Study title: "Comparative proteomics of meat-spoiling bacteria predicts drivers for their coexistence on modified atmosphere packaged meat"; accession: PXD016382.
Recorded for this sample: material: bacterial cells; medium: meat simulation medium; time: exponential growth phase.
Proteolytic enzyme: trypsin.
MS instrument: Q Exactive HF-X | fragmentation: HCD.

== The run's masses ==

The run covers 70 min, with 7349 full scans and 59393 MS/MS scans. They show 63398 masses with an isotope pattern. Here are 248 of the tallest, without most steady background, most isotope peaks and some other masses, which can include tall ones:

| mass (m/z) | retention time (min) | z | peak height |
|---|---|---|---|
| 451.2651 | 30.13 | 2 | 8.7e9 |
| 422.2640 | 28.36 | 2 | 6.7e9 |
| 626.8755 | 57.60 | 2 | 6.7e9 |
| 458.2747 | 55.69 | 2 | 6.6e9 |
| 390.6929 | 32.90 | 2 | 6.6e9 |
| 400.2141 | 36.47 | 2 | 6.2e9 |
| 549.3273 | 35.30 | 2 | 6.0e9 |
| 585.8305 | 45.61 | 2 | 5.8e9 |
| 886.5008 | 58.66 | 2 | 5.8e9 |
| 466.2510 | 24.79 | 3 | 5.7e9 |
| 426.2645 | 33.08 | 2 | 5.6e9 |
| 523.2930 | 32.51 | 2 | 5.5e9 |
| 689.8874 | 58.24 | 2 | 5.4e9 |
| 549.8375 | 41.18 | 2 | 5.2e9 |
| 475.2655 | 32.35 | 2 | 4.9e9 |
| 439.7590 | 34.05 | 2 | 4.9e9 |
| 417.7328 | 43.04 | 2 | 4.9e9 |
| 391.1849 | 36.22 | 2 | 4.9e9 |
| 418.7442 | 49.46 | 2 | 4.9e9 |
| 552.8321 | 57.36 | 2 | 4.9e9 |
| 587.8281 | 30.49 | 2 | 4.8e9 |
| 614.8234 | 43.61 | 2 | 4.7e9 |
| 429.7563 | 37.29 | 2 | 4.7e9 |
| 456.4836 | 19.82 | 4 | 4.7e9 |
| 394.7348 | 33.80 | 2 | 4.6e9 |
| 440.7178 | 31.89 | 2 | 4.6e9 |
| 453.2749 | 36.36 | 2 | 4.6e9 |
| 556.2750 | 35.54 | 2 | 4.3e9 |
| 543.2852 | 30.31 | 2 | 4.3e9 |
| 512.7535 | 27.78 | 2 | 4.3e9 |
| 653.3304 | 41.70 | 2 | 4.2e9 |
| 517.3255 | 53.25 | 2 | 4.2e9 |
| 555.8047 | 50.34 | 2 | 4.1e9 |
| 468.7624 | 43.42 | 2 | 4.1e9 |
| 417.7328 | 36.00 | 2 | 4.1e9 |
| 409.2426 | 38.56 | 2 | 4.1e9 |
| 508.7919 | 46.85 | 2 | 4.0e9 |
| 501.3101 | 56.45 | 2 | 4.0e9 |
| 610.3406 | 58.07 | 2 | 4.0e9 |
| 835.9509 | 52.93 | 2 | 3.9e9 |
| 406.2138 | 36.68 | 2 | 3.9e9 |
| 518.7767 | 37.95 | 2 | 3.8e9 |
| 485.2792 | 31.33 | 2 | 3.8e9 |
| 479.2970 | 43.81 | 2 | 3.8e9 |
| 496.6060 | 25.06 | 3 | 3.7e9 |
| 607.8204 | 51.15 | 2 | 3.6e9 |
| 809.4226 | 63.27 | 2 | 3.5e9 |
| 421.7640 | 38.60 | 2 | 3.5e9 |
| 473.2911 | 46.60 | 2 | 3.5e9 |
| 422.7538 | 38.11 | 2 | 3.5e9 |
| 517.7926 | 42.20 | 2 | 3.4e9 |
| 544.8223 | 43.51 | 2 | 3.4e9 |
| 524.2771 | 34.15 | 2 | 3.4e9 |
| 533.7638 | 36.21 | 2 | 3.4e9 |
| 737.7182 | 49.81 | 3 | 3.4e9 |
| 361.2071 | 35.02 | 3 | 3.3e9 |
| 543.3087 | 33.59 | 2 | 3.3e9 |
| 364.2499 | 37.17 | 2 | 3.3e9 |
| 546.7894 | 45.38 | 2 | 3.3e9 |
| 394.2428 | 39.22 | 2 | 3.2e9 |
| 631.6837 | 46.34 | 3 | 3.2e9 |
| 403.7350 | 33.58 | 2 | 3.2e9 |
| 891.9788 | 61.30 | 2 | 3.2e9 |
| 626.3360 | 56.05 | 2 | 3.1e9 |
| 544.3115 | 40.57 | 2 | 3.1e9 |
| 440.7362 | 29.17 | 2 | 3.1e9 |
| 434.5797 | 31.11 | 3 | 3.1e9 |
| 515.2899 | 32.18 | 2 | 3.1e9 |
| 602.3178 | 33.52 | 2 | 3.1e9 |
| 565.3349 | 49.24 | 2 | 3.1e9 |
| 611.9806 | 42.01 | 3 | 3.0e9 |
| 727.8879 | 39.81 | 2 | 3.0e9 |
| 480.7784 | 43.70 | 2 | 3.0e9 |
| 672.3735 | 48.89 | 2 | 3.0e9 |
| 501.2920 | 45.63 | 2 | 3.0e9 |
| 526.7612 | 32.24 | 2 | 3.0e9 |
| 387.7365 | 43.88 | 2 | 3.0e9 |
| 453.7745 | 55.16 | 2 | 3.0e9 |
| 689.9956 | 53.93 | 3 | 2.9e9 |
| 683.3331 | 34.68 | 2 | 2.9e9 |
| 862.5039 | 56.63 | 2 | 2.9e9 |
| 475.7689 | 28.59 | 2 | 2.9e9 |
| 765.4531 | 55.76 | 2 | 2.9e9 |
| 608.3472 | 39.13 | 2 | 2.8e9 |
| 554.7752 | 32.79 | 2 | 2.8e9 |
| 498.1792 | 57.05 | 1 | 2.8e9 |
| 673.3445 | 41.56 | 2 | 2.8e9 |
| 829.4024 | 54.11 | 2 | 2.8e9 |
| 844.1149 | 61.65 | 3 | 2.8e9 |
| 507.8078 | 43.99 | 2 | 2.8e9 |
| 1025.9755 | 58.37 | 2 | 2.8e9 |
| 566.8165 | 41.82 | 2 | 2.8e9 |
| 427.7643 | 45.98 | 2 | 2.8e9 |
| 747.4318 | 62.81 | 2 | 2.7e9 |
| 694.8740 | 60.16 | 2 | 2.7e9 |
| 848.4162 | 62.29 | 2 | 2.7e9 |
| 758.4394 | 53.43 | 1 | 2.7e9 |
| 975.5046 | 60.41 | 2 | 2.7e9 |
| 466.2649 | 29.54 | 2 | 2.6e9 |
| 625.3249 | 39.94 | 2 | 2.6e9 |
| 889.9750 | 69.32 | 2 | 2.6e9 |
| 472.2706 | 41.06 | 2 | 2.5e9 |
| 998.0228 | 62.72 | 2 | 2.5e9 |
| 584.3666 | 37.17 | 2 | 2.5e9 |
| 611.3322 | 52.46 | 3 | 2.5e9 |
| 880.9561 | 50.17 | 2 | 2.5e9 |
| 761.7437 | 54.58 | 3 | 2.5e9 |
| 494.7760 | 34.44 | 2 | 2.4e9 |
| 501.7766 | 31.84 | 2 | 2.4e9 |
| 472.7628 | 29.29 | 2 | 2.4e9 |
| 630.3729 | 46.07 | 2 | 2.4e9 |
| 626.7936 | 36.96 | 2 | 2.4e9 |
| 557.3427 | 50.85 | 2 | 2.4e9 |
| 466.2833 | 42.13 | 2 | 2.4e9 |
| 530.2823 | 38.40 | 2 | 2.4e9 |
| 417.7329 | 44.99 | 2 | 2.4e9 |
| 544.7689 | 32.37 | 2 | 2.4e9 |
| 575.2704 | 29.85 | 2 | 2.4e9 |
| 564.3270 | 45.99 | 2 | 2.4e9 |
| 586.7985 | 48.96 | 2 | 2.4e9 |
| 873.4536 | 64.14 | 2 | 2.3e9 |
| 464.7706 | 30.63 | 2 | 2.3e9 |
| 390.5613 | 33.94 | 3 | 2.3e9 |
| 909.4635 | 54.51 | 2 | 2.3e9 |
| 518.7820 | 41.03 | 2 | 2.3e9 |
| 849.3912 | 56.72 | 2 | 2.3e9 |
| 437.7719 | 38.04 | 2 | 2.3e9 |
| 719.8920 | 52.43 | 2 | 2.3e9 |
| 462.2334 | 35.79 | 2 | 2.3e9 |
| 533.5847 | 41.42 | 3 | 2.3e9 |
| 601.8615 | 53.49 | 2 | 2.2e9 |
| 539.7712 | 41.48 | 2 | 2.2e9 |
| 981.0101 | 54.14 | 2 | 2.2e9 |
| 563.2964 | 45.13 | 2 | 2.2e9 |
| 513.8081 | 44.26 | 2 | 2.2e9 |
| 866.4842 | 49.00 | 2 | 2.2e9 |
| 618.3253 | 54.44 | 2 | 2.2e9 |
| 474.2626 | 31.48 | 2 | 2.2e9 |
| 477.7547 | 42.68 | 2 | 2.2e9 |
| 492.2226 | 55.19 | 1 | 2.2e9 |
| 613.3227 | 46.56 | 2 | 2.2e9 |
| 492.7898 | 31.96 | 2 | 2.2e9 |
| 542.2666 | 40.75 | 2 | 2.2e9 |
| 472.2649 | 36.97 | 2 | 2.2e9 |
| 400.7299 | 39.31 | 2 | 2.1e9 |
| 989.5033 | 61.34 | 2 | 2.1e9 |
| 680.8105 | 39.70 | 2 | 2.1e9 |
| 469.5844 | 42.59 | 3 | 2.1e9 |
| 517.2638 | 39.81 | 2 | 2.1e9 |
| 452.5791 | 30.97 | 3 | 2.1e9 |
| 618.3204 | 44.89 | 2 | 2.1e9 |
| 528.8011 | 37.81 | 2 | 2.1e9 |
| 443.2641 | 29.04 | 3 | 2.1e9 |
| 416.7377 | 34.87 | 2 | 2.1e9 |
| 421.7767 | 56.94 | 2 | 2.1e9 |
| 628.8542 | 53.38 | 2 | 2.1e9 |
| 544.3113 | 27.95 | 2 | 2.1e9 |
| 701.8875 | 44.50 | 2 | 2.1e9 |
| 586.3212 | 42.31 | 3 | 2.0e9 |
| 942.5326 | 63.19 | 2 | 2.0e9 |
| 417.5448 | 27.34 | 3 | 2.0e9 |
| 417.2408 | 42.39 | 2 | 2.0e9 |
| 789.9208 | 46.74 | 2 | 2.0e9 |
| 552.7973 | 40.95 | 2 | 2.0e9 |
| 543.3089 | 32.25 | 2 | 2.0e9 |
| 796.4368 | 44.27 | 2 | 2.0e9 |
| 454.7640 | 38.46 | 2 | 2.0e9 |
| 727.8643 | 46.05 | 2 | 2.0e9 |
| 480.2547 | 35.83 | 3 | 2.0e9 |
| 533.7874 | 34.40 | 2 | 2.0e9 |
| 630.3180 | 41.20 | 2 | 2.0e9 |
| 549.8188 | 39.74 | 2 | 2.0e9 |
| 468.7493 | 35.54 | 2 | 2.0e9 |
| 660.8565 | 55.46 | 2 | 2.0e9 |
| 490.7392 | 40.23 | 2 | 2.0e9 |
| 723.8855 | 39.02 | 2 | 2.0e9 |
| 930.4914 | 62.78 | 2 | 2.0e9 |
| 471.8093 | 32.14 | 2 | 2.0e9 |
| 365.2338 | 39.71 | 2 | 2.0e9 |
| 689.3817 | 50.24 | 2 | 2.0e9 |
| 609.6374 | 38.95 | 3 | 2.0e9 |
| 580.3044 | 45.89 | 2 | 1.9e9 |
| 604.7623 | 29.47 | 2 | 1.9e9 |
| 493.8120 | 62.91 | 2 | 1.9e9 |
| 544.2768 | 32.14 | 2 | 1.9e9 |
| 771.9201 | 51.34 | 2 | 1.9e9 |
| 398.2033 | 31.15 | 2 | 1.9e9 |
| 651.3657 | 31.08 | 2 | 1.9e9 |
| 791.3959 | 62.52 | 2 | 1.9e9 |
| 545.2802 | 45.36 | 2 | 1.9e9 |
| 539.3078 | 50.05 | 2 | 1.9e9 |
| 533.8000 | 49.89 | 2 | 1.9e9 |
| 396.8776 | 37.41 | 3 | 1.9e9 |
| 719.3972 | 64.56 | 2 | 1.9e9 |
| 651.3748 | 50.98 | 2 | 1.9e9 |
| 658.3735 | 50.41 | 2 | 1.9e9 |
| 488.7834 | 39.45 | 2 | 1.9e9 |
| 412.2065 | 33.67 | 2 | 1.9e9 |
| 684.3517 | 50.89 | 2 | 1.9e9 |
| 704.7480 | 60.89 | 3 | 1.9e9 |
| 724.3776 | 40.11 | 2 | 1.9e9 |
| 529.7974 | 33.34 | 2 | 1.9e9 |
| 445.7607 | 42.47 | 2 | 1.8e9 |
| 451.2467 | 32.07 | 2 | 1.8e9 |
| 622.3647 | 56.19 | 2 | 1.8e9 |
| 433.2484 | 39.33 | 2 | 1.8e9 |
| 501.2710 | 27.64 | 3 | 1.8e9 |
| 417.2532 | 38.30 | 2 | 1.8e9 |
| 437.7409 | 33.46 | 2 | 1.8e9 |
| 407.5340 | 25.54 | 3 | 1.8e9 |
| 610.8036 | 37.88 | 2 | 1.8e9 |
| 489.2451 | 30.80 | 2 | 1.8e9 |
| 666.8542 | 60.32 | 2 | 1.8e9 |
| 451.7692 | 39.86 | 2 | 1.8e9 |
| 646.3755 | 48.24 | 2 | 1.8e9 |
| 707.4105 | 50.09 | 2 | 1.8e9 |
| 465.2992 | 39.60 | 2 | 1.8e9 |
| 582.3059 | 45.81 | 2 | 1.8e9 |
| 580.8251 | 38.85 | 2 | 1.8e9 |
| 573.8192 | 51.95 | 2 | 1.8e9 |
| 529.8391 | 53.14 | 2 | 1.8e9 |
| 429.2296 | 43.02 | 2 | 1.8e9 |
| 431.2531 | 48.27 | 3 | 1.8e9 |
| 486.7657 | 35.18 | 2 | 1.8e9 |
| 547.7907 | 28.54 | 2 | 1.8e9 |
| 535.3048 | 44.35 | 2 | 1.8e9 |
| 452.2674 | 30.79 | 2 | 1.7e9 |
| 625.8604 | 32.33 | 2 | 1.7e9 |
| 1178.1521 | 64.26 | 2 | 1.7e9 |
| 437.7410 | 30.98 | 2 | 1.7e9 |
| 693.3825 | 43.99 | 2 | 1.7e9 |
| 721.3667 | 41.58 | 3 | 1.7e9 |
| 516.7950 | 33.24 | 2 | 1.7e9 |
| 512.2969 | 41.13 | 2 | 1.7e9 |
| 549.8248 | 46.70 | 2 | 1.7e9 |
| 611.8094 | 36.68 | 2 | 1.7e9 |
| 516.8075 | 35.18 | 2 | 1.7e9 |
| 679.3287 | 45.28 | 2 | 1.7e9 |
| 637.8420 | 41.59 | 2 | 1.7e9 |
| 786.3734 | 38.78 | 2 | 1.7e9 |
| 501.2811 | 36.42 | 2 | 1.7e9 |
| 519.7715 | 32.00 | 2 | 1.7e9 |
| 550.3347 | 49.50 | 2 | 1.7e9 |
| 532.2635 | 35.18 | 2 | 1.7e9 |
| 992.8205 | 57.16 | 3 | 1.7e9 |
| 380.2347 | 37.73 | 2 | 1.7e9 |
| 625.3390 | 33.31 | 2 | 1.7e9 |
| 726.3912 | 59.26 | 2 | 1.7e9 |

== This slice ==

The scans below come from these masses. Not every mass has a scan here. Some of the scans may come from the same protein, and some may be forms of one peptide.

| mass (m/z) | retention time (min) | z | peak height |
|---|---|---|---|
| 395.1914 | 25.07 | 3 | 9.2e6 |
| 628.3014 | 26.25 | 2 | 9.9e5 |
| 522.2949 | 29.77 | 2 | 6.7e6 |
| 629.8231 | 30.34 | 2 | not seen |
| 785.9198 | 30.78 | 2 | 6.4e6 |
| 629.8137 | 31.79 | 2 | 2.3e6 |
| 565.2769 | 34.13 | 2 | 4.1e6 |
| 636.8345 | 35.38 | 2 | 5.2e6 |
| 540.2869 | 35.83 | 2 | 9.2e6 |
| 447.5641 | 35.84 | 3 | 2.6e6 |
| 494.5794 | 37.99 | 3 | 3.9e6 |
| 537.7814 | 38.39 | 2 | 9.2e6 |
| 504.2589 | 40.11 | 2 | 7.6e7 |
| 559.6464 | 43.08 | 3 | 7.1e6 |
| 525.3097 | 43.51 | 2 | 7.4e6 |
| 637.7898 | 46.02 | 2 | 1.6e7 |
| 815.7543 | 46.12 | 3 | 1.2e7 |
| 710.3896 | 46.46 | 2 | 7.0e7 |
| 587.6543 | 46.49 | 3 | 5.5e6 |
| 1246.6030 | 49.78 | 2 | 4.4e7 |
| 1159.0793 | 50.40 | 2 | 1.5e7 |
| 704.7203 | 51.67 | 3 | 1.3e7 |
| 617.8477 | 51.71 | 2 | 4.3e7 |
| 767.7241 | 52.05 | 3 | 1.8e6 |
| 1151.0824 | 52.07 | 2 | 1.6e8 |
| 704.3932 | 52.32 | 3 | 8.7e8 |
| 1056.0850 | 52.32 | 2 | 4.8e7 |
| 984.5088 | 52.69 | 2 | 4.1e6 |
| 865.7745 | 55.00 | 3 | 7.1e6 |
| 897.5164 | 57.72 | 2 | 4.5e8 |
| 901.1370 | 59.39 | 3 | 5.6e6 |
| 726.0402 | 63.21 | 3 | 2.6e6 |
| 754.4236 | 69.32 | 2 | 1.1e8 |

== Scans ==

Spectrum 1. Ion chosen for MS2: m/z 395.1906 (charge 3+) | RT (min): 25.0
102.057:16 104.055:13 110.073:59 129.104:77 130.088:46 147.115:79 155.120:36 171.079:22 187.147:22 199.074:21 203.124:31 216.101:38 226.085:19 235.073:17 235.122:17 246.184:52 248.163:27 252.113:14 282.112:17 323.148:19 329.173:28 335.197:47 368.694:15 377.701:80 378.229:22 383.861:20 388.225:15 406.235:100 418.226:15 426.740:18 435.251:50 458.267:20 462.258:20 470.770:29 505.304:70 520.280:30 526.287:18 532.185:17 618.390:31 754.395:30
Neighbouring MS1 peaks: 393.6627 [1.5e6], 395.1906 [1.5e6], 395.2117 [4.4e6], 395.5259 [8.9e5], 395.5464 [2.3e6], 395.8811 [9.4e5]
Peaks accounted for:
147.115,y1+
246.184,y2+
458.267,y4+
129.104,y1-H2O+
130.088,y1-NH3+
203.124,a2+
104.055,imm M
110.073,imm H
Possible identities: {"VMENDHPDVK": "90%"}

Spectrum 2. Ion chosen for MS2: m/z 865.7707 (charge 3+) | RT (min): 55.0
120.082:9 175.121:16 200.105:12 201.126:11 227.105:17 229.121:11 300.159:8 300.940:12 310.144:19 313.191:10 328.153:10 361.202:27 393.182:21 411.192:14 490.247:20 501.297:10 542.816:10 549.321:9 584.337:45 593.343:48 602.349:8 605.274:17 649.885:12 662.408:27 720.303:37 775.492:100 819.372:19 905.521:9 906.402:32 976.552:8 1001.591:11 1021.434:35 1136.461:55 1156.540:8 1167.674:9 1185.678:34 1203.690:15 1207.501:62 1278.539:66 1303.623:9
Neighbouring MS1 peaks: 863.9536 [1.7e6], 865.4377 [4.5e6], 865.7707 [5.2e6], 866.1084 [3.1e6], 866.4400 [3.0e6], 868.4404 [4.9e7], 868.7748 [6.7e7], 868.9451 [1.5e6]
Peaks accounted for:
175.121,y1+
361.202,y2+
490.247,y3+
605.274,y4+
720.303,y5+
819.372,y6+
906.402,y7+
1021.434,y8+
1136.461,y9+
1207.501,y10+
1278.539,y11+
200.105,b2+
313.191,b3+
549.321,b5+
662.408,b6+
775.492,b7+
1001.591,b9+
501.297,b9++
1203.690,b11+
602.349,b11++
542.816,b10-H2O++
1185.678,b11-H2O+
593.343,b11-H2O++
649.885,b12-H2O++
227.105,internal PE
310.144,internal PET-H2O
328.153,internal PET
Possible identities: {"AQIVHLLPETTIAADDSVDDEWR at M+1": "99%"}

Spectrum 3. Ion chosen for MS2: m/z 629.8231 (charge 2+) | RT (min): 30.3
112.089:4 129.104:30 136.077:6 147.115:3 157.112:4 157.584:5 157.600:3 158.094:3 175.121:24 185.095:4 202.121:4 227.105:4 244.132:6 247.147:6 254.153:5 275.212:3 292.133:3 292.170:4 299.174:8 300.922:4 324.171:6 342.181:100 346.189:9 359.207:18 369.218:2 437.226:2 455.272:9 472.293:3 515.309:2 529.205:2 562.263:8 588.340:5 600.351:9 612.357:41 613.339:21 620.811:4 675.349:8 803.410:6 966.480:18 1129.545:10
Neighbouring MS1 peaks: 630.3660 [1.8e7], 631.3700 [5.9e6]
Peaks accounted for:
175.121,y1+
346.189,y3+
562.263,y5+
675.349,y6+
803.410,y7+
966.480,y8+
1129.545,y9+
292.170,b2+
157.112,y1-H2O+
158.094,y1-NH3+
437.226,b3-H2O+
620.811,precursor-NH3++
112.089,imm R-NH3
136.077,imm Y
Possible identities: {"KYYQLTDNGR at M+1": "99%"}

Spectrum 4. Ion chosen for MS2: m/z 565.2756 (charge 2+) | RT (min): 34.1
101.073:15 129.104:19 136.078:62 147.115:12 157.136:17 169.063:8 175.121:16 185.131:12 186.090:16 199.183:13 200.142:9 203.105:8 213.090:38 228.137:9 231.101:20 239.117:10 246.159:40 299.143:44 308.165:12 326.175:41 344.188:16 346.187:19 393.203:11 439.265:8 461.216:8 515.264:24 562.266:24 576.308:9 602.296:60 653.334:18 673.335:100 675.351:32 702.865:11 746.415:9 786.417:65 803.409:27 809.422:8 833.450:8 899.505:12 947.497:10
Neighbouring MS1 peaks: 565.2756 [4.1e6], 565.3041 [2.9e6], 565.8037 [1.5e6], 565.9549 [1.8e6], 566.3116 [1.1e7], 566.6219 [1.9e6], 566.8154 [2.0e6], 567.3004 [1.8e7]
Peaks accounted for:
175.121,y1+
346.187,y3+
461.216,y4+
562.266,y5+
675.351,y6+
803.409,y7+
393.203,y7-H2O++
299.143,a2+
101.073,imm Q
136.078,imm Y
Possible identities: {"YYQLTDNGR": "99%"}
Likely interfering peptide: ETIIASGPDAR/2 at m/z 565.30, with b2+ 231.101, y2+ 246.159, b3+ 344.188, y5+ 515.264, y6+ 602.296, y7+ 673.335, y8+ 786.417, y9+ 899.505

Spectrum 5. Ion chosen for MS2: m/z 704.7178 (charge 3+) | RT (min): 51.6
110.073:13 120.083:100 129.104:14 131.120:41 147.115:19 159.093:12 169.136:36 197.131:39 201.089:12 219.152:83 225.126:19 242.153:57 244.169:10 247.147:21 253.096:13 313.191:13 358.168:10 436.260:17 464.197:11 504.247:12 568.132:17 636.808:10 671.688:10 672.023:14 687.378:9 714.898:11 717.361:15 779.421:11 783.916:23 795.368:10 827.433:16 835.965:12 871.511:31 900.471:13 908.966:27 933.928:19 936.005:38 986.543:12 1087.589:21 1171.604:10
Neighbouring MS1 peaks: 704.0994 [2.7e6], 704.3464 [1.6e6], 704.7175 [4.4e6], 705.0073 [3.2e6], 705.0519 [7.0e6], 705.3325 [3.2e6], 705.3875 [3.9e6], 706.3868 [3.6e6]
Peaks accounted for:
147.115,y1+
871.511,y7+
436.260,y7++
986.543,y8+
1087.589,y9+
714.898,y12++
779.421,y13++
835.965,y14++
936.005,y16++
242.153,b2+
313.191,b3+
129.104,y1-H2O+
225.126,b2-NH3+
358.168,internal LED
Possible identities: {"LQAELEDLITN[Deamidated]QRPEITK": "99%"}

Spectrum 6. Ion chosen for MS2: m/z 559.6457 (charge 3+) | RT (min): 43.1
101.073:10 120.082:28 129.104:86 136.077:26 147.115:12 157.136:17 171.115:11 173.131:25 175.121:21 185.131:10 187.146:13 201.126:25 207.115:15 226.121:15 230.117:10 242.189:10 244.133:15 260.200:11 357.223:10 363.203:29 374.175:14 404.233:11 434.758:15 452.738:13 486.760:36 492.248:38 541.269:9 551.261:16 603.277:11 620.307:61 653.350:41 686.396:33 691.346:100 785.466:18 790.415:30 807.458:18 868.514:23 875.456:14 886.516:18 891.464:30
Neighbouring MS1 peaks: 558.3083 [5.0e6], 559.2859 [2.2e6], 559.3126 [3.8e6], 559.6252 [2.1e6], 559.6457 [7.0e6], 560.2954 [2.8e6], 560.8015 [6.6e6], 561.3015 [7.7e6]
Peaks accounted for:
175.121,y1+
363.203,y3+
492.248,y4+
620.307,y5+
691.346,y6+
790.415,y7+
891.464,y8+
185.131,b2+
686.396,b6+
785.466,b7+
886.516,b8+
603.277,y5-NH3+
434.758,b8-H2O++
157.136,a2+
171.115,internal VA
173.131,internal VT-CO
201.126,internal VT
242.189,internal LK
374.175,internal PEF
101.073,imm Q
120.082,imm F
Possible identities: {"ALKPEFVTVAQESTR at M+1": "99%"}

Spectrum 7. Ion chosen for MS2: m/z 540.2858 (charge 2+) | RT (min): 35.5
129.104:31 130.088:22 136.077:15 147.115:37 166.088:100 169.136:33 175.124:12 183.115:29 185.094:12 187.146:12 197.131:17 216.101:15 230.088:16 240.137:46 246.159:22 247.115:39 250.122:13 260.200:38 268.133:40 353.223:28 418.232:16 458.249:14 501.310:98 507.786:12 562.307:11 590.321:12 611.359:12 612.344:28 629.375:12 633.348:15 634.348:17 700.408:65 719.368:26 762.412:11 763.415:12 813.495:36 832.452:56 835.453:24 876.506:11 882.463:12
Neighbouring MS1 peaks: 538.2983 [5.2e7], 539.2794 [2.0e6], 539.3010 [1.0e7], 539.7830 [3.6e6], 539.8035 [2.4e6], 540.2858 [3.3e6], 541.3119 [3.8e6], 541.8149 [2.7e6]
Peaks accounted for: nothing assigned
Possible identities: unassigned

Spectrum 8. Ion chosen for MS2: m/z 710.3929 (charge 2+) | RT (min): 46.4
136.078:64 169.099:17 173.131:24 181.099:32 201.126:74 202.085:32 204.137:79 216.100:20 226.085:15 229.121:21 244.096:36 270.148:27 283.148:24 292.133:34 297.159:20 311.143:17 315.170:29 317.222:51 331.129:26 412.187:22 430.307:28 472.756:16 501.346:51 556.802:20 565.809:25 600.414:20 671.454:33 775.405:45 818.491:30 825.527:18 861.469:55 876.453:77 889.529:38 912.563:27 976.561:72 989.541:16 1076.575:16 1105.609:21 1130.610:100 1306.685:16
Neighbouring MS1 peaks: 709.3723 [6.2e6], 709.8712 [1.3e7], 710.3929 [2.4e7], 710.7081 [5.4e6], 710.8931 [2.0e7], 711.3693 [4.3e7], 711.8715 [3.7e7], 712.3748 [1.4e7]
Peaks accounted for:
204.137,y2+
317.222,y3+
430.307,y4+
501.346,y5+
600.414,y6+
671.454,y7+
818.491,y8+
889.529,y9+
976.561,y10+
1105.609,y11+
1306.685,y13+
201.126,b2+
315.170,b3+
825.527,y9-CH4SO+
912.563,y10-CH4SO+
297.159,b3-H2O+
173.131,a2+
202.085,internal SN
216.100,internal NE-CO
226.085,internal NE-H2O
244.096,internal NE
331.129,internal SNE
Possible identities: {"ISNESAM[Oxidation]AVALLGK": "90%"}

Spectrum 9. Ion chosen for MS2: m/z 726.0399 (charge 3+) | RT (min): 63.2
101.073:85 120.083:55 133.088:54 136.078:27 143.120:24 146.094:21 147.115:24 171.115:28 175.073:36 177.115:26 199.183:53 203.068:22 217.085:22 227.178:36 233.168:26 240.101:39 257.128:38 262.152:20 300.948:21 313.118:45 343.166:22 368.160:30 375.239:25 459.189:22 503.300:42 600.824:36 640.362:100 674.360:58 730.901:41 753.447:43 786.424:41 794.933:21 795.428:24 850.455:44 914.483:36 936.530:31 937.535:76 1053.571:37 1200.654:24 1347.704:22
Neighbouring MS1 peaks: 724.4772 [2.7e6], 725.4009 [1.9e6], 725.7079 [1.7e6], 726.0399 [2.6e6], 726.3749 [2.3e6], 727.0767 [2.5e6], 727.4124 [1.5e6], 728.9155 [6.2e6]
Peaks accounted for:
262.152,y2+
375.239,y3+
503.300,y4+
640.362,y5+
753.447,y6+
1053.571,y8+
600.824,y9++
1347.704,y10+
674.360,y10++
730.901,y11++
794.933,y12++
203.068,b2+
459.189,b4+
786.424,y12-NH3++
850.455,y13-NH3++
914.483,y14-NH3++
313.118,b3-H2O+
175.073,a2+
257.128,internal QQ
101.073,imm Q
120.083,imm F
795.428,y12++ isotope
Possible identities: {"DSQQQQLFFNWLHQLSR at M+1": "99%"}

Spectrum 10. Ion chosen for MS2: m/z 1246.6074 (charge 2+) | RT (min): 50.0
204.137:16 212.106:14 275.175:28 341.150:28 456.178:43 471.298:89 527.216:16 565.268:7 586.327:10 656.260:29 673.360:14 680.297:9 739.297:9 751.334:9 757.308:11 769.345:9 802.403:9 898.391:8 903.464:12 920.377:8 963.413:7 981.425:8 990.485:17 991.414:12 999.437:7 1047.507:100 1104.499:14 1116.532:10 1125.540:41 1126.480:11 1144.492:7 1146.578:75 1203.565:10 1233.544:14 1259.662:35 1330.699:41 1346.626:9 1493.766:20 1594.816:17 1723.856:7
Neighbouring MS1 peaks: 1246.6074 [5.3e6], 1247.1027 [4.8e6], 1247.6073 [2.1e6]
Peaks accounted for:
204.137,y2+
275.175,y3+
471.298,y5+
586.327,y6+
673.360,y7+
802.403,y8+
990.485,y10+
1047.507,y11+
1146.578,y12+
1259.662,y13+
1330.699,y14+
1493.766,y15+
1594.816,y16+
1723.856,y17+
1125.540,y22++
769.345,b7+
898.391,b8+
999.437,b9+
1233.544,b11+
1346.626,b12+
1116.532,y22-H2O++
565.268,b5-H2O+
680.297,b6-H2O+
751.334,b7-H2O+
981.425,b9-H2O+
1144.492,b10-H2O+
212.106,internal PN
341.150,internal PNE
456.178,internal PNED
527.216,internal PNEDA
656.260,internal PNEDAE
Possible identities: {"ELPNEDAETYAIVGSTESDPVAGK": "99%"}

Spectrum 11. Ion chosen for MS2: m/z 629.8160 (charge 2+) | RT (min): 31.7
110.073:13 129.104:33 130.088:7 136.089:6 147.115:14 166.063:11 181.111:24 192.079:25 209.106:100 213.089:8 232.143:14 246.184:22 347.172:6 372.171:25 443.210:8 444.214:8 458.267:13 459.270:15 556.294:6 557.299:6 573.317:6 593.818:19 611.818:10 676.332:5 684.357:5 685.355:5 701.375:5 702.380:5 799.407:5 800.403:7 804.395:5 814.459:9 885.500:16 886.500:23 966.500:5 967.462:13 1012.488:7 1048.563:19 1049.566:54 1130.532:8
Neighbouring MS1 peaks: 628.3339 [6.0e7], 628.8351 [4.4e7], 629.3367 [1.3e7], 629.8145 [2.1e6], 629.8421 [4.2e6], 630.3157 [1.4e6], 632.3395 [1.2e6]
Peaks accounted for:
232.143,y2+
347.172,y3+
676.332,y6+
804.395,y7+
967.462,y8+
1130.532,y9+
Possible identities: {"KYYQLTDN[Deamidated]GR": "90%"}

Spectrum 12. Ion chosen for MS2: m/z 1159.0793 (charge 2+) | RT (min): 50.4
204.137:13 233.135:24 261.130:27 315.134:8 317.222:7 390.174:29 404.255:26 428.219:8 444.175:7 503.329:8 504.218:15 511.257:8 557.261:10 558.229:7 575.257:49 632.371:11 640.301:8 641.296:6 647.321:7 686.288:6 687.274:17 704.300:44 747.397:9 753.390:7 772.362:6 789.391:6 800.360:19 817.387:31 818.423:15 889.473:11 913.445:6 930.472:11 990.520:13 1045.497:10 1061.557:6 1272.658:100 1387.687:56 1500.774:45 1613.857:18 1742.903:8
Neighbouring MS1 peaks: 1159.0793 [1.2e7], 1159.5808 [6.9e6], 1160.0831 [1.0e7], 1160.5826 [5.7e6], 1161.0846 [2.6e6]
Peaks accounted for:
204.137,y2+
317.222,y3+
404.255,y4+
503.329,y5+
632.371,y6+
747.397,y7+
889.473,y9+
990.520,y10+
1061.557,y11+
1272.658,y13+
1387.687,y14+
1500.774,y15+
1613.857,y16+
1742.903,y17+
261.130,b2+
390.174,b3+
504.218,b4+
575.257,b5+
704.300,b6+
817.387,b7+
930.472,b8+
1045.497,b9+
511.257,b5-CH4SO+
558.229,b5-NH3+
640.301,b6-CH4SO+
686.288,b6-H2O+
687.274,b6-NH3+
753.390,b7-CH4SO+
800.360,b7-NH3+
913.445,b8-NH3+
233.135,a2+
789.391,a7+
315.134,internal ENA
428.219,internal IENA
444.175,internal ENAE
Possible identities: {"M[Oxidation]IENAEIIDPNATAADEVSLGK": "99%"}

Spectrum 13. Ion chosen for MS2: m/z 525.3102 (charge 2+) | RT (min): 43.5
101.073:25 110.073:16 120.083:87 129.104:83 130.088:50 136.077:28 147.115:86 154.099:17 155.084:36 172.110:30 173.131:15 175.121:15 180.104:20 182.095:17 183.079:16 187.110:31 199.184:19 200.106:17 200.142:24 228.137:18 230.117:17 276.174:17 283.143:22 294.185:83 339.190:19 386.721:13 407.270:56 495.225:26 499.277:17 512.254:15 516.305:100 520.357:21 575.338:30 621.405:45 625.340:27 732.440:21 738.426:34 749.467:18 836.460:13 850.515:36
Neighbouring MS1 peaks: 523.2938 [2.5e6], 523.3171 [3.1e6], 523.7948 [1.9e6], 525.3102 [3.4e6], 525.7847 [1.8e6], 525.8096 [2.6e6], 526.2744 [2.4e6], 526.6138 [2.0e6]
Peaks accounted for:
147.115,y1+
294.185,y2+
407.270,y3+
520.357,y4+
621.405,y5+
749.467,y6+
850.515,y7+
200.106,b2+
129.104,y1-H2O+
130.088,y1-NH3+
276.174,y2-H2O+
732.440,y6-NH3+
182.095,b2-H2O+
183.079,b2-NH3+
283.143,b3-H2O+
512.254,b5-H2O+
625.340,b6-H2O+
738.426,b7-H2O+
101.073,a1+
172.110,a2+
516.305,precursor-H2O++
230.117,internal TQ
120.083,imm F
Possible identities: {"QATQTILFK": "99%"}

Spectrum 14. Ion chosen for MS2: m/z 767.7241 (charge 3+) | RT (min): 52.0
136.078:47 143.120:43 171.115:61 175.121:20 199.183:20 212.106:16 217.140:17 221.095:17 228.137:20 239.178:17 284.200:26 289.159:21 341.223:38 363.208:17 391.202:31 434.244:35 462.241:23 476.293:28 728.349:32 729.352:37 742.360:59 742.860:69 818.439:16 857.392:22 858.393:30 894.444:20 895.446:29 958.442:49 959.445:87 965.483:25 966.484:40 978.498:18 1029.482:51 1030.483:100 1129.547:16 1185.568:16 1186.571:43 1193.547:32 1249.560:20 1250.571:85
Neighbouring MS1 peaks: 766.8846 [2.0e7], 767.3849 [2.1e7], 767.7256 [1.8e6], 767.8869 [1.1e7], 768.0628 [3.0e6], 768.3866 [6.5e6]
Peaks accounted for:
818.439,y8+
1029.482,b9+
742.360,y15-NH3++
217.140,a2+
742.860,y15-NH3++ isotope
Possible identities: {"MIENAEIIDPNATAADEVSLGK": "60%"}

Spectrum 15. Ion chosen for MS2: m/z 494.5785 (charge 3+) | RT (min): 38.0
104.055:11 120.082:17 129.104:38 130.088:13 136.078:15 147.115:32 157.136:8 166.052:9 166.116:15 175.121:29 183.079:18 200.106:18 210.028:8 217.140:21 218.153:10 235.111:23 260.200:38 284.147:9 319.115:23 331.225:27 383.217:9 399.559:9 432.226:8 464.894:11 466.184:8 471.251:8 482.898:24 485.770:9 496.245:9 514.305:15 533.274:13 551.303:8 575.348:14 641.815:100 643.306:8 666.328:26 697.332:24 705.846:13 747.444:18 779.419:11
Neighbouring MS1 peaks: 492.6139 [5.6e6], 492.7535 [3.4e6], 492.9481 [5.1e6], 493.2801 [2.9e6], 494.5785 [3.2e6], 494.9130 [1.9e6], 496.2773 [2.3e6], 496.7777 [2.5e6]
Peaks accounted for:
175.121,y1+
432.226,y4+
533.274,y5+
697.332,y12++
104.055,imm M
120.082,imm F
Possible identities: {"SEEKVFPMTAEGR at M+1": "40%"}

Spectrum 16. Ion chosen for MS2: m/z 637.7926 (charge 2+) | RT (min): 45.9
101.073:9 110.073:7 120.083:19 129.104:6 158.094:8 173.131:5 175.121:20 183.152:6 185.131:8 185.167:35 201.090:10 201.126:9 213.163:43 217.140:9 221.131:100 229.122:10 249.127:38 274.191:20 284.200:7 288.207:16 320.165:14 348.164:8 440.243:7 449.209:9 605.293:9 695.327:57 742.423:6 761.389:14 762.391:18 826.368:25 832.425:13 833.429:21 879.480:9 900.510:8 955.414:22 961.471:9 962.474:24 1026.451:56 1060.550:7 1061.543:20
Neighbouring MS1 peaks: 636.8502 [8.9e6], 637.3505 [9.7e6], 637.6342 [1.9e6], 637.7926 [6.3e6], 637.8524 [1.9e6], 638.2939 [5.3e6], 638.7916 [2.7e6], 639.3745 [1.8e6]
Peaks accounted for:
175.121,y1+
695.327,y5+
348.164,y5++
826.368,y6+
955.414,y7+
1026.451,y8+
249.127,b2+
320.165,b3+
449.209,b4+
158.094,y1-NH3+
221.131,a2+
201.090,internal AE
120.083,imm F
Possible identities: {"TFAEMPMYER": "90%"}
Likely interfering peptide: VLVEAGVSEDVR/2 at m/z 636.85, with b2+ 213.163, y2+ 274.191, y5+ 605.293, y7+ 761.389, y8+ 832.425, y9+ 961.471

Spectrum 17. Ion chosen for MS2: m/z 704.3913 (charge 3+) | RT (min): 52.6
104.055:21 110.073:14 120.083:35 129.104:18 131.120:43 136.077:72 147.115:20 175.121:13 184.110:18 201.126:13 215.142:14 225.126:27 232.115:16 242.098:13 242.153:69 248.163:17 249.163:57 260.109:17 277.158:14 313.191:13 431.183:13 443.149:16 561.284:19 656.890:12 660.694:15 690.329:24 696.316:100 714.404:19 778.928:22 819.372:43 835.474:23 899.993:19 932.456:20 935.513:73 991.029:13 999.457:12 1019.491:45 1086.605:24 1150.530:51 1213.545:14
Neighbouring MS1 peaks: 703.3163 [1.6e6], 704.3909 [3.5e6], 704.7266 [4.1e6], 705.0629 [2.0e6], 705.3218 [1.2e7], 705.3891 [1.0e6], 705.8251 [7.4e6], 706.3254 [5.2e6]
Relative to scan 5, the neutral mass is about 0.98 Da lighter. Shared peaks include scan 5's b2+, b3+ and y1+. Shifted by that mass, divided by the ion's charge: that scan's y9+ to 1086.605, y12++ to 714.404, y13++ to 778.928, y14++ to 835.474, y16++ to 935.513.
Peaks accounted for:
147.115,y1+
248.163,y2+
1086.605,y9+
656.890,y11++
714.404,y12++
778.928,y13++
835.474,y14++
899.993,y15++
935.513,y16++
242.153,b2+
313.191,b3+
129.104,y1-H2O+
991.029,y17-NH3++
225.126,b2-NH3+
Possible identities: {"LQAELEDLITNQRPEITK": "99%"}
Likely interfering peptide: QMMSLEEWAER/2 at m/z 705.32, with y1+ 175.121, b2+ 260.109, y4+ 561.284, y5+ 690.329, y6+ 819.372, y7+ 932.456, y8+ 1019.491, y9+ 1150.530

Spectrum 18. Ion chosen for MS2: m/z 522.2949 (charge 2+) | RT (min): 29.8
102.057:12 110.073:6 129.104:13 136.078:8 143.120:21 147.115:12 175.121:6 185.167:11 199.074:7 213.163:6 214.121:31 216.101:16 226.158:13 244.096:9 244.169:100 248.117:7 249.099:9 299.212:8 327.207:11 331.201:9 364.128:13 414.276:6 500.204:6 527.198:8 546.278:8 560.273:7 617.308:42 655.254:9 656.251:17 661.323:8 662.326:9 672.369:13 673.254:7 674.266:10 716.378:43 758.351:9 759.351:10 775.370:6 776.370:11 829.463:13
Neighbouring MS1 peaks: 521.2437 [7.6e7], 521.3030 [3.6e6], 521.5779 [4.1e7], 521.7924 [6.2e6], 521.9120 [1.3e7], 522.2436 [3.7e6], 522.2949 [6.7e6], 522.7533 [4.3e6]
Peaks accounted for:
175.121,y1+
617.308,y5+
716.378,y6+
829.463,y7+
214.121,b3+
327.207,b4+
299.212,a4+
102.057,imm E
Possible identities: {"GGVIVAQNER at M+1": "85%"}

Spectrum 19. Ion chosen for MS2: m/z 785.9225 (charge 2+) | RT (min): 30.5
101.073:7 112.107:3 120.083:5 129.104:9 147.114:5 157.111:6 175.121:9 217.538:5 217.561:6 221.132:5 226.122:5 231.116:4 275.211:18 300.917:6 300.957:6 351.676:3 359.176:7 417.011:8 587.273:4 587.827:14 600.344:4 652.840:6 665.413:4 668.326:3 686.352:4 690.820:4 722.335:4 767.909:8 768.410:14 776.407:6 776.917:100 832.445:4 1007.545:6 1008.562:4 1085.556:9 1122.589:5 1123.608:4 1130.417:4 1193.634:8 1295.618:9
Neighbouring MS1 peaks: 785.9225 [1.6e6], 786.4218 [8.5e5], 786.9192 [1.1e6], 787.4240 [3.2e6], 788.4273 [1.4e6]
Peaks accounted for: nothing assigned
Possible identities: no peptide assigned

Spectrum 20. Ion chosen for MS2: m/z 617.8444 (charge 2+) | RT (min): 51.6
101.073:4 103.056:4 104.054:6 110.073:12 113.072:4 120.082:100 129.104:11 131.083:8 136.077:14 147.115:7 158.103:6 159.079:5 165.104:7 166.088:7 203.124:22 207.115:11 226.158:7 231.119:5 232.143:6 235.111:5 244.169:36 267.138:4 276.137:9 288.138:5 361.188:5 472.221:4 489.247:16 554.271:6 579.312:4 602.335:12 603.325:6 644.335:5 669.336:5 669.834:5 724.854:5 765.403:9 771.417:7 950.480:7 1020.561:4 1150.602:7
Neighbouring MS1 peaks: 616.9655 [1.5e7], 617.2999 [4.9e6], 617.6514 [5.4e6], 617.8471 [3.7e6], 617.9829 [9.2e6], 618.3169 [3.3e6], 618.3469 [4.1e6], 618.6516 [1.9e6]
Peaks accounted for:
166.088,y1+
267.138,y2+
120.082,imm F
Possible identities: {"KLLQEIDQTF": "60%"}

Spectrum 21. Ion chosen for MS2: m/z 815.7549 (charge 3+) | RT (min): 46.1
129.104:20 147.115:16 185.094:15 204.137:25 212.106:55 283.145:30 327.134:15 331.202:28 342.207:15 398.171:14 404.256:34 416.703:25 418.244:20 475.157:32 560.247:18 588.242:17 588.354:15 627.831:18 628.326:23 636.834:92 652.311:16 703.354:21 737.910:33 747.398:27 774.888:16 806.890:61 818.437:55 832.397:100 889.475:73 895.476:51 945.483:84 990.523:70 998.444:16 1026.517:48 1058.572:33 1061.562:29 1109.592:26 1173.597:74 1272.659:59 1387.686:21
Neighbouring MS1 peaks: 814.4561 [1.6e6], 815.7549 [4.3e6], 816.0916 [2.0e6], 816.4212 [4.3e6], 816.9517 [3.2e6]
Against scan 12, the neutral mass is about 128.10 Da heavier. Recurring here: that scan's y2+, y4+, y7+, y9+, y10+, y11+, y13+ and y14+. Moved by the same mass: that scan's b5+ to 703.354 (b6+ here), b6+ to 832.397 (b7+ here), b7+ to 945.483 (b8+ here), b8+ to 1058.572 (b9+ here), b9+ to 1173.597 (b10+ here).
Peaks accounted for:
147.115,y1+
204.137,y2+
404.256,y4+
747.398,y7+
818.437,y8+
889.475,y9+
990.523,y10+
1061.562,y11+
1272.659,y13+
636.834,y13++
1387.686,y14+
703.354,b6+
832.397,b7+
416.703,b7++
945.483,b8+
1058.572,b9+
1173.597,b10+
129.104,y1-H2O+
627.831,y13-H2O++
628.326,y13-NH3++
1109.592,b10-CH4SO+
212.106,internal PN
283.145,internal PNA
327.134,internal DPN
342.207,internal IID
398.171,internal DPNA
Possible identities: {"KM[Oxidation]IENAEIIDPNATAADEVSLGK": "99%"}

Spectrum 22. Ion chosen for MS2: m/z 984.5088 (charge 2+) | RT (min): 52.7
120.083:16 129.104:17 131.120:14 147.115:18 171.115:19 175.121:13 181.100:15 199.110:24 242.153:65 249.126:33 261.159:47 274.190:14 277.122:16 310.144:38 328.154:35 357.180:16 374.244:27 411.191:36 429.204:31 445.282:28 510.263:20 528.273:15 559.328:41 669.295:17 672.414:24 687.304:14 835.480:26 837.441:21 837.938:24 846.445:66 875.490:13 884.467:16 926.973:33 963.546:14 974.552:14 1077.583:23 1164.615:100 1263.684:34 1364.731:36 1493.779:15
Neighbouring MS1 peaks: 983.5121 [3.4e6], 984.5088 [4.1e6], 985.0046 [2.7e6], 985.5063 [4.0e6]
Peaks accounted for:
147.115,y1+
261.159,y2+
374.244,y3+
445.282,y4+
559.328,y5+
672.414,y6+
835.480,y7+
963.546,y8+
1077.583,y9+
1164.615,y10+
1263.684,y11+
1364.731,y12+
1493.779,y13+
846.445,y15++
277.122,b2+
129.104,y1-H2O+
837.441,y15-H2O++
837.938,y15-NH3++
687.304,b6-H2O+
249.126,a2+
171.115,internal PT-CO
181.100,internal PT-H2O
199.110,internal PT
310.144,internal PTE-H2O
328.154,internal PTE
429.204,internal PTET
528.273,internal PTETV
120.083,imm F
Possible identities: {"EFPTETVSNQYLNALNK": "90%"}

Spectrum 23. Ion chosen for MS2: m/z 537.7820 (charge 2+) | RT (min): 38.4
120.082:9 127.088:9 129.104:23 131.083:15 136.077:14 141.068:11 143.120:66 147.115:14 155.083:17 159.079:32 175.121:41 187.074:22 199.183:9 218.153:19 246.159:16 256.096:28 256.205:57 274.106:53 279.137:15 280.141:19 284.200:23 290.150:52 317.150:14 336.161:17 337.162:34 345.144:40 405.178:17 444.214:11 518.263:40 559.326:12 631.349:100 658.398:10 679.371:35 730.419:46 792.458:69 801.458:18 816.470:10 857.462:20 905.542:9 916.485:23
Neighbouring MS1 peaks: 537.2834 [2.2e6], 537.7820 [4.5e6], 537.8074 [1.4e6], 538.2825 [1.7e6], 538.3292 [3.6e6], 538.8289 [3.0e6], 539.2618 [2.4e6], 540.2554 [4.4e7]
Peaks accounted for:
175.121,y1+
290.150,y2+
405.178,y3+
518.263,y4+
631.349,y5+
730.419,y6+
801.458,y7+
916.485,y8+
159.079,b2+
274.106,b3+
345.144,b4+
444.214,b5+
141.068,b2-H2O+
256.096,b3-H2O+
131.083,a2+
317.150,a4+
187.074,internal DA
284.200,internal AVL
Possible identities: {"ASDAVLIDDR": "99%"}

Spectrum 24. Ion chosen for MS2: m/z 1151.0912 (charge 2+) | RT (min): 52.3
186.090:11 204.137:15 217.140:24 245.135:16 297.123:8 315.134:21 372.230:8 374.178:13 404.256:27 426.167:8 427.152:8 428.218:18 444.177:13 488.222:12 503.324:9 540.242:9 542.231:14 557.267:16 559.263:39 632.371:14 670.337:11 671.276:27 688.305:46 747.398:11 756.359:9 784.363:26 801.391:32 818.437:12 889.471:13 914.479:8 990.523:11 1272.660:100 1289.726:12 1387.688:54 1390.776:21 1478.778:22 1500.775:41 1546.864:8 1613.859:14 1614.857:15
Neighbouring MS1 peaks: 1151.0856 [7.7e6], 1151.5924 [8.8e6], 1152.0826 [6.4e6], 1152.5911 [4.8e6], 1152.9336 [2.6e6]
Against scan 12, this peptide measures about 15.98 Da lighter. Shared peaks include that scan's y6+, y7+, y9+, y10+, y13+, y14+, y15+ and y16+. Moved by the same mass: that scan's b7+ to 801.391, b8+ to 914.479.
Peaks accounted for:
204.137,y2+
404.256,y4+
503.324,y5+
632.371,y6+
747.398,y7+
818.437,y8+
889.471,y9+
990.523,y10+
1272.660,y13+
1387.688,y14+
1500.775,y15+
1613.859,y16+
245.135,b2+
374.178,b3+
488.222,b4+
559.263,b5+
688.305,b6+
801.391,b7+
914.479,b8+
542.231,b5-NH3+
671.276,b6-NH3+
784.363,b7-NH3+
217.140,a2+
186.090,internal NA
297.123,internal ENA-H2O
315.134,internal ENA
428.218,internal IENA
444.177,internal ENAE
1614.857,y16+ isotope
Possible identities: {"MIENAEIIDPNATAADEVSLGK": "90%"}

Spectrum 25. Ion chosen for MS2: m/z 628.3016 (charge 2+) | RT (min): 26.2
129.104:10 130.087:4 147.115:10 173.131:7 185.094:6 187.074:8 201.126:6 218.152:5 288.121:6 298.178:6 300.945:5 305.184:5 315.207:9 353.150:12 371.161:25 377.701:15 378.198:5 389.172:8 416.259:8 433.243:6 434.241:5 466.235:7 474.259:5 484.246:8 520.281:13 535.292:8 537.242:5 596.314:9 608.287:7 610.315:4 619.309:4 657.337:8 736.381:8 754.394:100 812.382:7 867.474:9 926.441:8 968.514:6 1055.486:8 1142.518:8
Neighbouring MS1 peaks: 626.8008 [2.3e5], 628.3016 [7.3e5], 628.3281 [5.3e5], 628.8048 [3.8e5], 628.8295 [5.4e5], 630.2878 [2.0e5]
Peaks accounted for:
147.115,y1+
218.152,y2+
305.184,y3+
433.243,y4+
596.314,y5+
812.382,y7+
926.441,y8+
1055.486,y9+
1142.518,y10+
201.126,b2+
129.104,y1-H2O+
130.087,y1-NH3+
173.131,a2+
Possible identities: {"LSENSEYQSAK": "99%"}

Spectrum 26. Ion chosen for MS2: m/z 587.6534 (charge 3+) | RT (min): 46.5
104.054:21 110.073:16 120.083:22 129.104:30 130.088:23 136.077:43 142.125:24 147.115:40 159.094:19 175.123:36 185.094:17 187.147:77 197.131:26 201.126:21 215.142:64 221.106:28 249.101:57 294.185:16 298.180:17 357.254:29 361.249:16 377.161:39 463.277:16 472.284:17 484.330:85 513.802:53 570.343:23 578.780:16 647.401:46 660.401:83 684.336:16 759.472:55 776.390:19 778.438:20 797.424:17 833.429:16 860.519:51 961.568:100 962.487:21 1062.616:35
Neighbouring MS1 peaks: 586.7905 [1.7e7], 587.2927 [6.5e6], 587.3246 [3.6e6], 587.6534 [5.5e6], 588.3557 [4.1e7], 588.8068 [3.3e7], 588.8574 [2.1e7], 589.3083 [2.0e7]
Peaks accounted for:
484.330,y4+
778.438,y6+
249.101,b2-NH3+
776.390,b7-NH3+
104.054,imm M
110.073,imm H
136.077,imm Y
Possible identities: {"QHVIVSESTMYPVLR at M+2": "60%"}

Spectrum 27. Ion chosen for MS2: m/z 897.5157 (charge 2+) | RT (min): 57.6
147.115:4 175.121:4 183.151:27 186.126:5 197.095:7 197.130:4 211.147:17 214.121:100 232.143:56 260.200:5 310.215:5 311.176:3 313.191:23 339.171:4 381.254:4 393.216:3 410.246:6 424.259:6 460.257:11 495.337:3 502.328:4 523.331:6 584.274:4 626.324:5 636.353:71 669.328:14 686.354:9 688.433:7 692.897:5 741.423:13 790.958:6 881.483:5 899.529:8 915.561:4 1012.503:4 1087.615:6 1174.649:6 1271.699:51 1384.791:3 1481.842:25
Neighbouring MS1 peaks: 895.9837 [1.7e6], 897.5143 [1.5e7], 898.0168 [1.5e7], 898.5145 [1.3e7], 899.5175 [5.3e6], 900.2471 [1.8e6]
Peaks accounted for:
147.115,y1+
260.200,y2+
502.328,y4+
688.433,y6+
915.561,y8+
1087.615,y10+
1174.649,y11+
1271.699,y12+
636.353,y12++
1384.791,y13+
692.897,y13++
1481.842,y14+
741.423,y14++
790.958,y15++
214.121,b2+
313.191,b3+
410.246,b4+
523.331,b5+
197.095,b2-NH3+
393.216,b4-NH3+
186.126,a2+
495.337,a5+
183.151,internal PL-CO
197.130,internal VP
211.147,internal PL
310.215,internal VPL
311.176,internal NVP
424.259,internal NVPL
584.274,internal PSGDNI
Possible identities: {"VNVPLPSGDNISVEILK": "99%"}

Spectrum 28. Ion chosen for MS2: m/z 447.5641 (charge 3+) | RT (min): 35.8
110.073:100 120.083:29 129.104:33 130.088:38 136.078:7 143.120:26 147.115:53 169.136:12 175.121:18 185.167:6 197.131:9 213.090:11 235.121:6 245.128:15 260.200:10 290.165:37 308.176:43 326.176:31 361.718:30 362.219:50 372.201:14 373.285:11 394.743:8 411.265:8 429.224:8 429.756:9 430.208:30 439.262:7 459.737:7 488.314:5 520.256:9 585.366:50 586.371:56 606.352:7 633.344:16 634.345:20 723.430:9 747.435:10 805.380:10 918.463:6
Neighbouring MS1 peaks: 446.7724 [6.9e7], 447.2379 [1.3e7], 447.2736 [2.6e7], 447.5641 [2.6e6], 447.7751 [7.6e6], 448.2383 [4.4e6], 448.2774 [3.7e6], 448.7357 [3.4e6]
Peaks accounted for: nothing assigned
Possible identities: unknown

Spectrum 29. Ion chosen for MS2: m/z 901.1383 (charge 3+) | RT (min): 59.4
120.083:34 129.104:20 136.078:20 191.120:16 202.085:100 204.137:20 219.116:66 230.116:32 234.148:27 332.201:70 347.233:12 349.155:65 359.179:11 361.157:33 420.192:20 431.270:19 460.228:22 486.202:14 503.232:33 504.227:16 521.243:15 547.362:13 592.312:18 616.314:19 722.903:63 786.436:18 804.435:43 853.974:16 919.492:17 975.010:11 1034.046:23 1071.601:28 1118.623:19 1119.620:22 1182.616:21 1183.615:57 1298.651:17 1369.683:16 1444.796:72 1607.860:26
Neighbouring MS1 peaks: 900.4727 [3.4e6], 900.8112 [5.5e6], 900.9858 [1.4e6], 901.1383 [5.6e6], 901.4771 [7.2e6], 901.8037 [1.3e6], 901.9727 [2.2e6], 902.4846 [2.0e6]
Peaks accounted for:
234.148,y2+
347.233,y3+
1444.796,y13+
722.903,y13++
1607.860,y14+
804.435,y14++
853.974,y15++
919.492,y16++
1034.046,y18++
202.085,b2+
349.155,b3+
420.192,b4+
521.243,b5+
129.104,y1-H2O+
975.010,y17-NH3++
503.232,b5-H2O+
616.314,b6-H2O+
191.120,internal FA-CO
219.116,internal FA
230.116,internal TQ
359.179,internal QMV
361.157,internal TQM
460.228,internal TQMV
120.083,imm F
136.078,imm Y
Possible identities: {"SNFATITQMVYPTQTSHFVSLISK at M+1": "99%"}

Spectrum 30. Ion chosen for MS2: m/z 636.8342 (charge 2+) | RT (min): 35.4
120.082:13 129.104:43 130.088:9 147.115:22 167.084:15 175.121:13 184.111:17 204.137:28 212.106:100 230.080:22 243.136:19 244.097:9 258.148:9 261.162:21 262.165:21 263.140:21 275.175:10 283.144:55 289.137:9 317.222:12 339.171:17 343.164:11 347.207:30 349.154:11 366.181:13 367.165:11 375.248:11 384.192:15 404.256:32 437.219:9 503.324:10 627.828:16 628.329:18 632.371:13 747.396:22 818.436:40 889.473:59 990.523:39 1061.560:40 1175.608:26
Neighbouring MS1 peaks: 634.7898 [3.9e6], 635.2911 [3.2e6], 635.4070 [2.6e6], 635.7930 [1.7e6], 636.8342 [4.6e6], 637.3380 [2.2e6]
Relative to scan 24, this peptide measures about 1028.51 Da lighter. Recurring here: that scan's y2+, y4+, y5+, y6+, y7+, y8+, y9+ and y10+.
Peaks accounted for:
147.115,y1+
204.137,y2+
317.222,y3+
404.256,y4+
503.324,y5+
632.371,y6+
747.396,y7+
818.436,y8+
889.473,y9+
990.523,y10+
1061.560,y11+
1175.608,y12+
212.106,b2+
283.144,b3+
384.192,b4+
129.104,y1-H2O+
130.088,y1-NH3+
366.181,b4-H2O+
367.165,b4-NH3+
437.219,b5-H2O+
184.111,a2+
627.828,precursor-H2O++
258.148,internal SLG
628.329,precursor-H2O++ isotope
Possible identities: {"PNATAADEVSLGK": "99%"}

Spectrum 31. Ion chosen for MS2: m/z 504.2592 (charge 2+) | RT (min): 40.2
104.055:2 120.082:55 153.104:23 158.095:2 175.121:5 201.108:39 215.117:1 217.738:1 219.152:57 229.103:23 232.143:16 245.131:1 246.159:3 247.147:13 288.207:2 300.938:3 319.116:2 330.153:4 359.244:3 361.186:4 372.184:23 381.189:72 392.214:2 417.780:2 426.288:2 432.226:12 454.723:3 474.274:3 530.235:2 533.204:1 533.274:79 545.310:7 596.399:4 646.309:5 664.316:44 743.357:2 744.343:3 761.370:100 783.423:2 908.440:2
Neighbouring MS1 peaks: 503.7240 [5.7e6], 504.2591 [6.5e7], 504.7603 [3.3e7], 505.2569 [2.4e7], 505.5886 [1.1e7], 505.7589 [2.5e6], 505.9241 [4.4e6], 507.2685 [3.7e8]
Peaks accounted for:
175.121,y1+
232.143,y2+
361.186,y3+
432.226,y4+
533.274,y5+
664.316,y6+
761.370,y7+
381.189,y7++
908.440,y8+
454.723,y8++
247.147,b2+
158.095,y1-NH3+
215.117,y2-NH3+
646.309,y6-H2O+
743.357,y7-H2O+
744.343,y7-NH3+
372.184,y7-H2O++
219.152,a2+
201.108,internal PM-CO
229.103,internal PM
245.131,internal FP
330.153,internal PMT
530.235,internal PMTAE
104.055,imm M
120.082,imm F
Possible identities: {"VFPMTAEGR": "99%"}

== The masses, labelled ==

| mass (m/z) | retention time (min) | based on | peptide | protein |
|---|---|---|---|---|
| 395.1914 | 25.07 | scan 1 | VMENDHPDVK | DNA polymerase III delta prime subunit (A0ABM9VAD8) |
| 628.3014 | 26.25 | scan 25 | LSENSEYQSAK | greA |
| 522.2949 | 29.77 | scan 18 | GGVIVAQNER at M+1 | Non-canonical purine NTP pyrophosphatase (A0A9Q3SXM6) |
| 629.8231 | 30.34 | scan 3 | KYYQLTDNGR at M+1 | PadR family transcriptional regulator (A0A9Q3SZD5) |
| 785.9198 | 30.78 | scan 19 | unassigned | - |
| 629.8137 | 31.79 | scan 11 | KYYQLTDN[Deamidated]GR | PadR family transcriptional regulator (A0A9Q3SZD5) |
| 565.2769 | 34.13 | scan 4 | YYQLTDNGR | PadR family transcriptional regulator (A0A9Q3SZD5) |
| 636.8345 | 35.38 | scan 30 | PNATAADEVSLGK | greA |
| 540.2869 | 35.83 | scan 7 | unassigned | - |
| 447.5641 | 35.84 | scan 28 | unassigned | - |
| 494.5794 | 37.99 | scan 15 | SEEKVFPMTAEGR at M+1 (only a guess) | greA, if the peptide is right |
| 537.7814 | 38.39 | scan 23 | ASDAVLIDDR | DNA polymerase III delta prime subunit (A0ABM9VAD8) |
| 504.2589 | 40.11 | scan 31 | VFPMTAEGR | greA |
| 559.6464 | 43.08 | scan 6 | ALKPEFVTVAQESTR at M+1 | DNA polymerase III delta prime subunit (A0ABM9VAD8) |
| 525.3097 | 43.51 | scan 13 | QATQTILFK | DNA polymerase III delta prime subunit (A0ABM9VAD8) |
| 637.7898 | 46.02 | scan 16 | TFAEMPMYER | Non-canonical purine NTP pyrophosphatase (A0A9Q3SXM6) |
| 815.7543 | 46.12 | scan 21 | KM[Oxidation]IENAEIIDPNATAADEVSLGK | greA |
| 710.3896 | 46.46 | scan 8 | ISNESAM[Oxidation]AVALLGK | greA |
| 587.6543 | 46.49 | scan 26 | QHVIVSESTMYPVLR at M+2 (uncertain) | PadR family transcriptional regulator (A0A9Q3SZD5), if the peptide is right |
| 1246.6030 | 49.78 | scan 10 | ELPNEDAETYAIVGSTESDPVAGK | greA |
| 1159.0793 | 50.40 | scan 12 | M[Oxidation]IENAEIIDPNATAADEVSLGK | greA |
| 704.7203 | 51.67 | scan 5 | LQAELEDLITN[Deamidated]QRPEITK | greA |
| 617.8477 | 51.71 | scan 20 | KLLQEIDQTF (uncertain) | Non-canonical purine NTP pyrophosphatase (A0A9Q3SXM6), if the peptide is right |
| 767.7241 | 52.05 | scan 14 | MIENAEIIDPNATAADEVSLGK (uncertain) | greA, if the peptide is right |
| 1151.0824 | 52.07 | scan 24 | MIENAEIIDPNATAADEVSLGK | greA |
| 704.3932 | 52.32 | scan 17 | LQAELEDLITNQRPEITK | greA |
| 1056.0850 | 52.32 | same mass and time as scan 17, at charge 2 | LQAELEDLITNQRPEITK | greA |
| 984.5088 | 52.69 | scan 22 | EFPTETVSNQYLNALNK | Non-canonical purine NTP pyrophosphatase (A0A9Q3SXM6) |
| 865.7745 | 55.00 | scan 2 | AQIVHLLPETTIAADDSVDDEWR at M+1 | DNA polymerase III delta prime subunit (A0ABM9VAD8) |
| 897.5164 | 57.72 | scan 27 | VNVPLPSGDNISVEILK | greA |
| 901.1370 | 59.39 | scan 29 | SNFATITQMVYPTQTSHFVSLISK at M+1 | DNA polymerase III delta prime subunit (A0ABM9VAD8) |
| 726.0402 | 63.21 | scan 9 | DSQQQQLFFNWLHQLSR at M+1 | DNA polymerase III delta prime subunit (A0ABM9VAD8) |
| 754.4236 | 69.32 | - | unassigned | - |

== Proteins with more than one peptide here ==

- Scans 1, 2, 6, 9, 13, 23 and 29: 7 peptides of DNA polymerase III delta prime subunit (C122C_1510, A0ABM9VAD8). These scans cover residues 3-26, 65-74, 98-112, 162-193, 219-235 and 272-281 of its 306 residues.
- Scans 3, 4 and 11: 2 peptides of PadR family transcriptional regulator (C122C_0854, A0A9Q3SZD5). These scans cover residues 69-78 of its 101 residues. Scan 26 may belong here too.
- Scans 5, 8, 10, 12, 17, 21, 24, 25, 27, 30 and 31: 9 peptides of Transcription elongation factor GreA (greA, A0A9Q3SW49). These scans cover residues 6-14, 17-34, 45-55, 70-92, 98-135 and 141-157 of its 160 residues. Scans 14 and 15 may belong here too.
- Scans 16, 18 and 22: 3 peptides of Non-canonical purine NTP pyrophosphatase (C122C_1209, A0A9Q3SXM6). These scans cover residues 40-56, 142-151 and 169-178 of its 199 residues. Scan 20 may belong here too.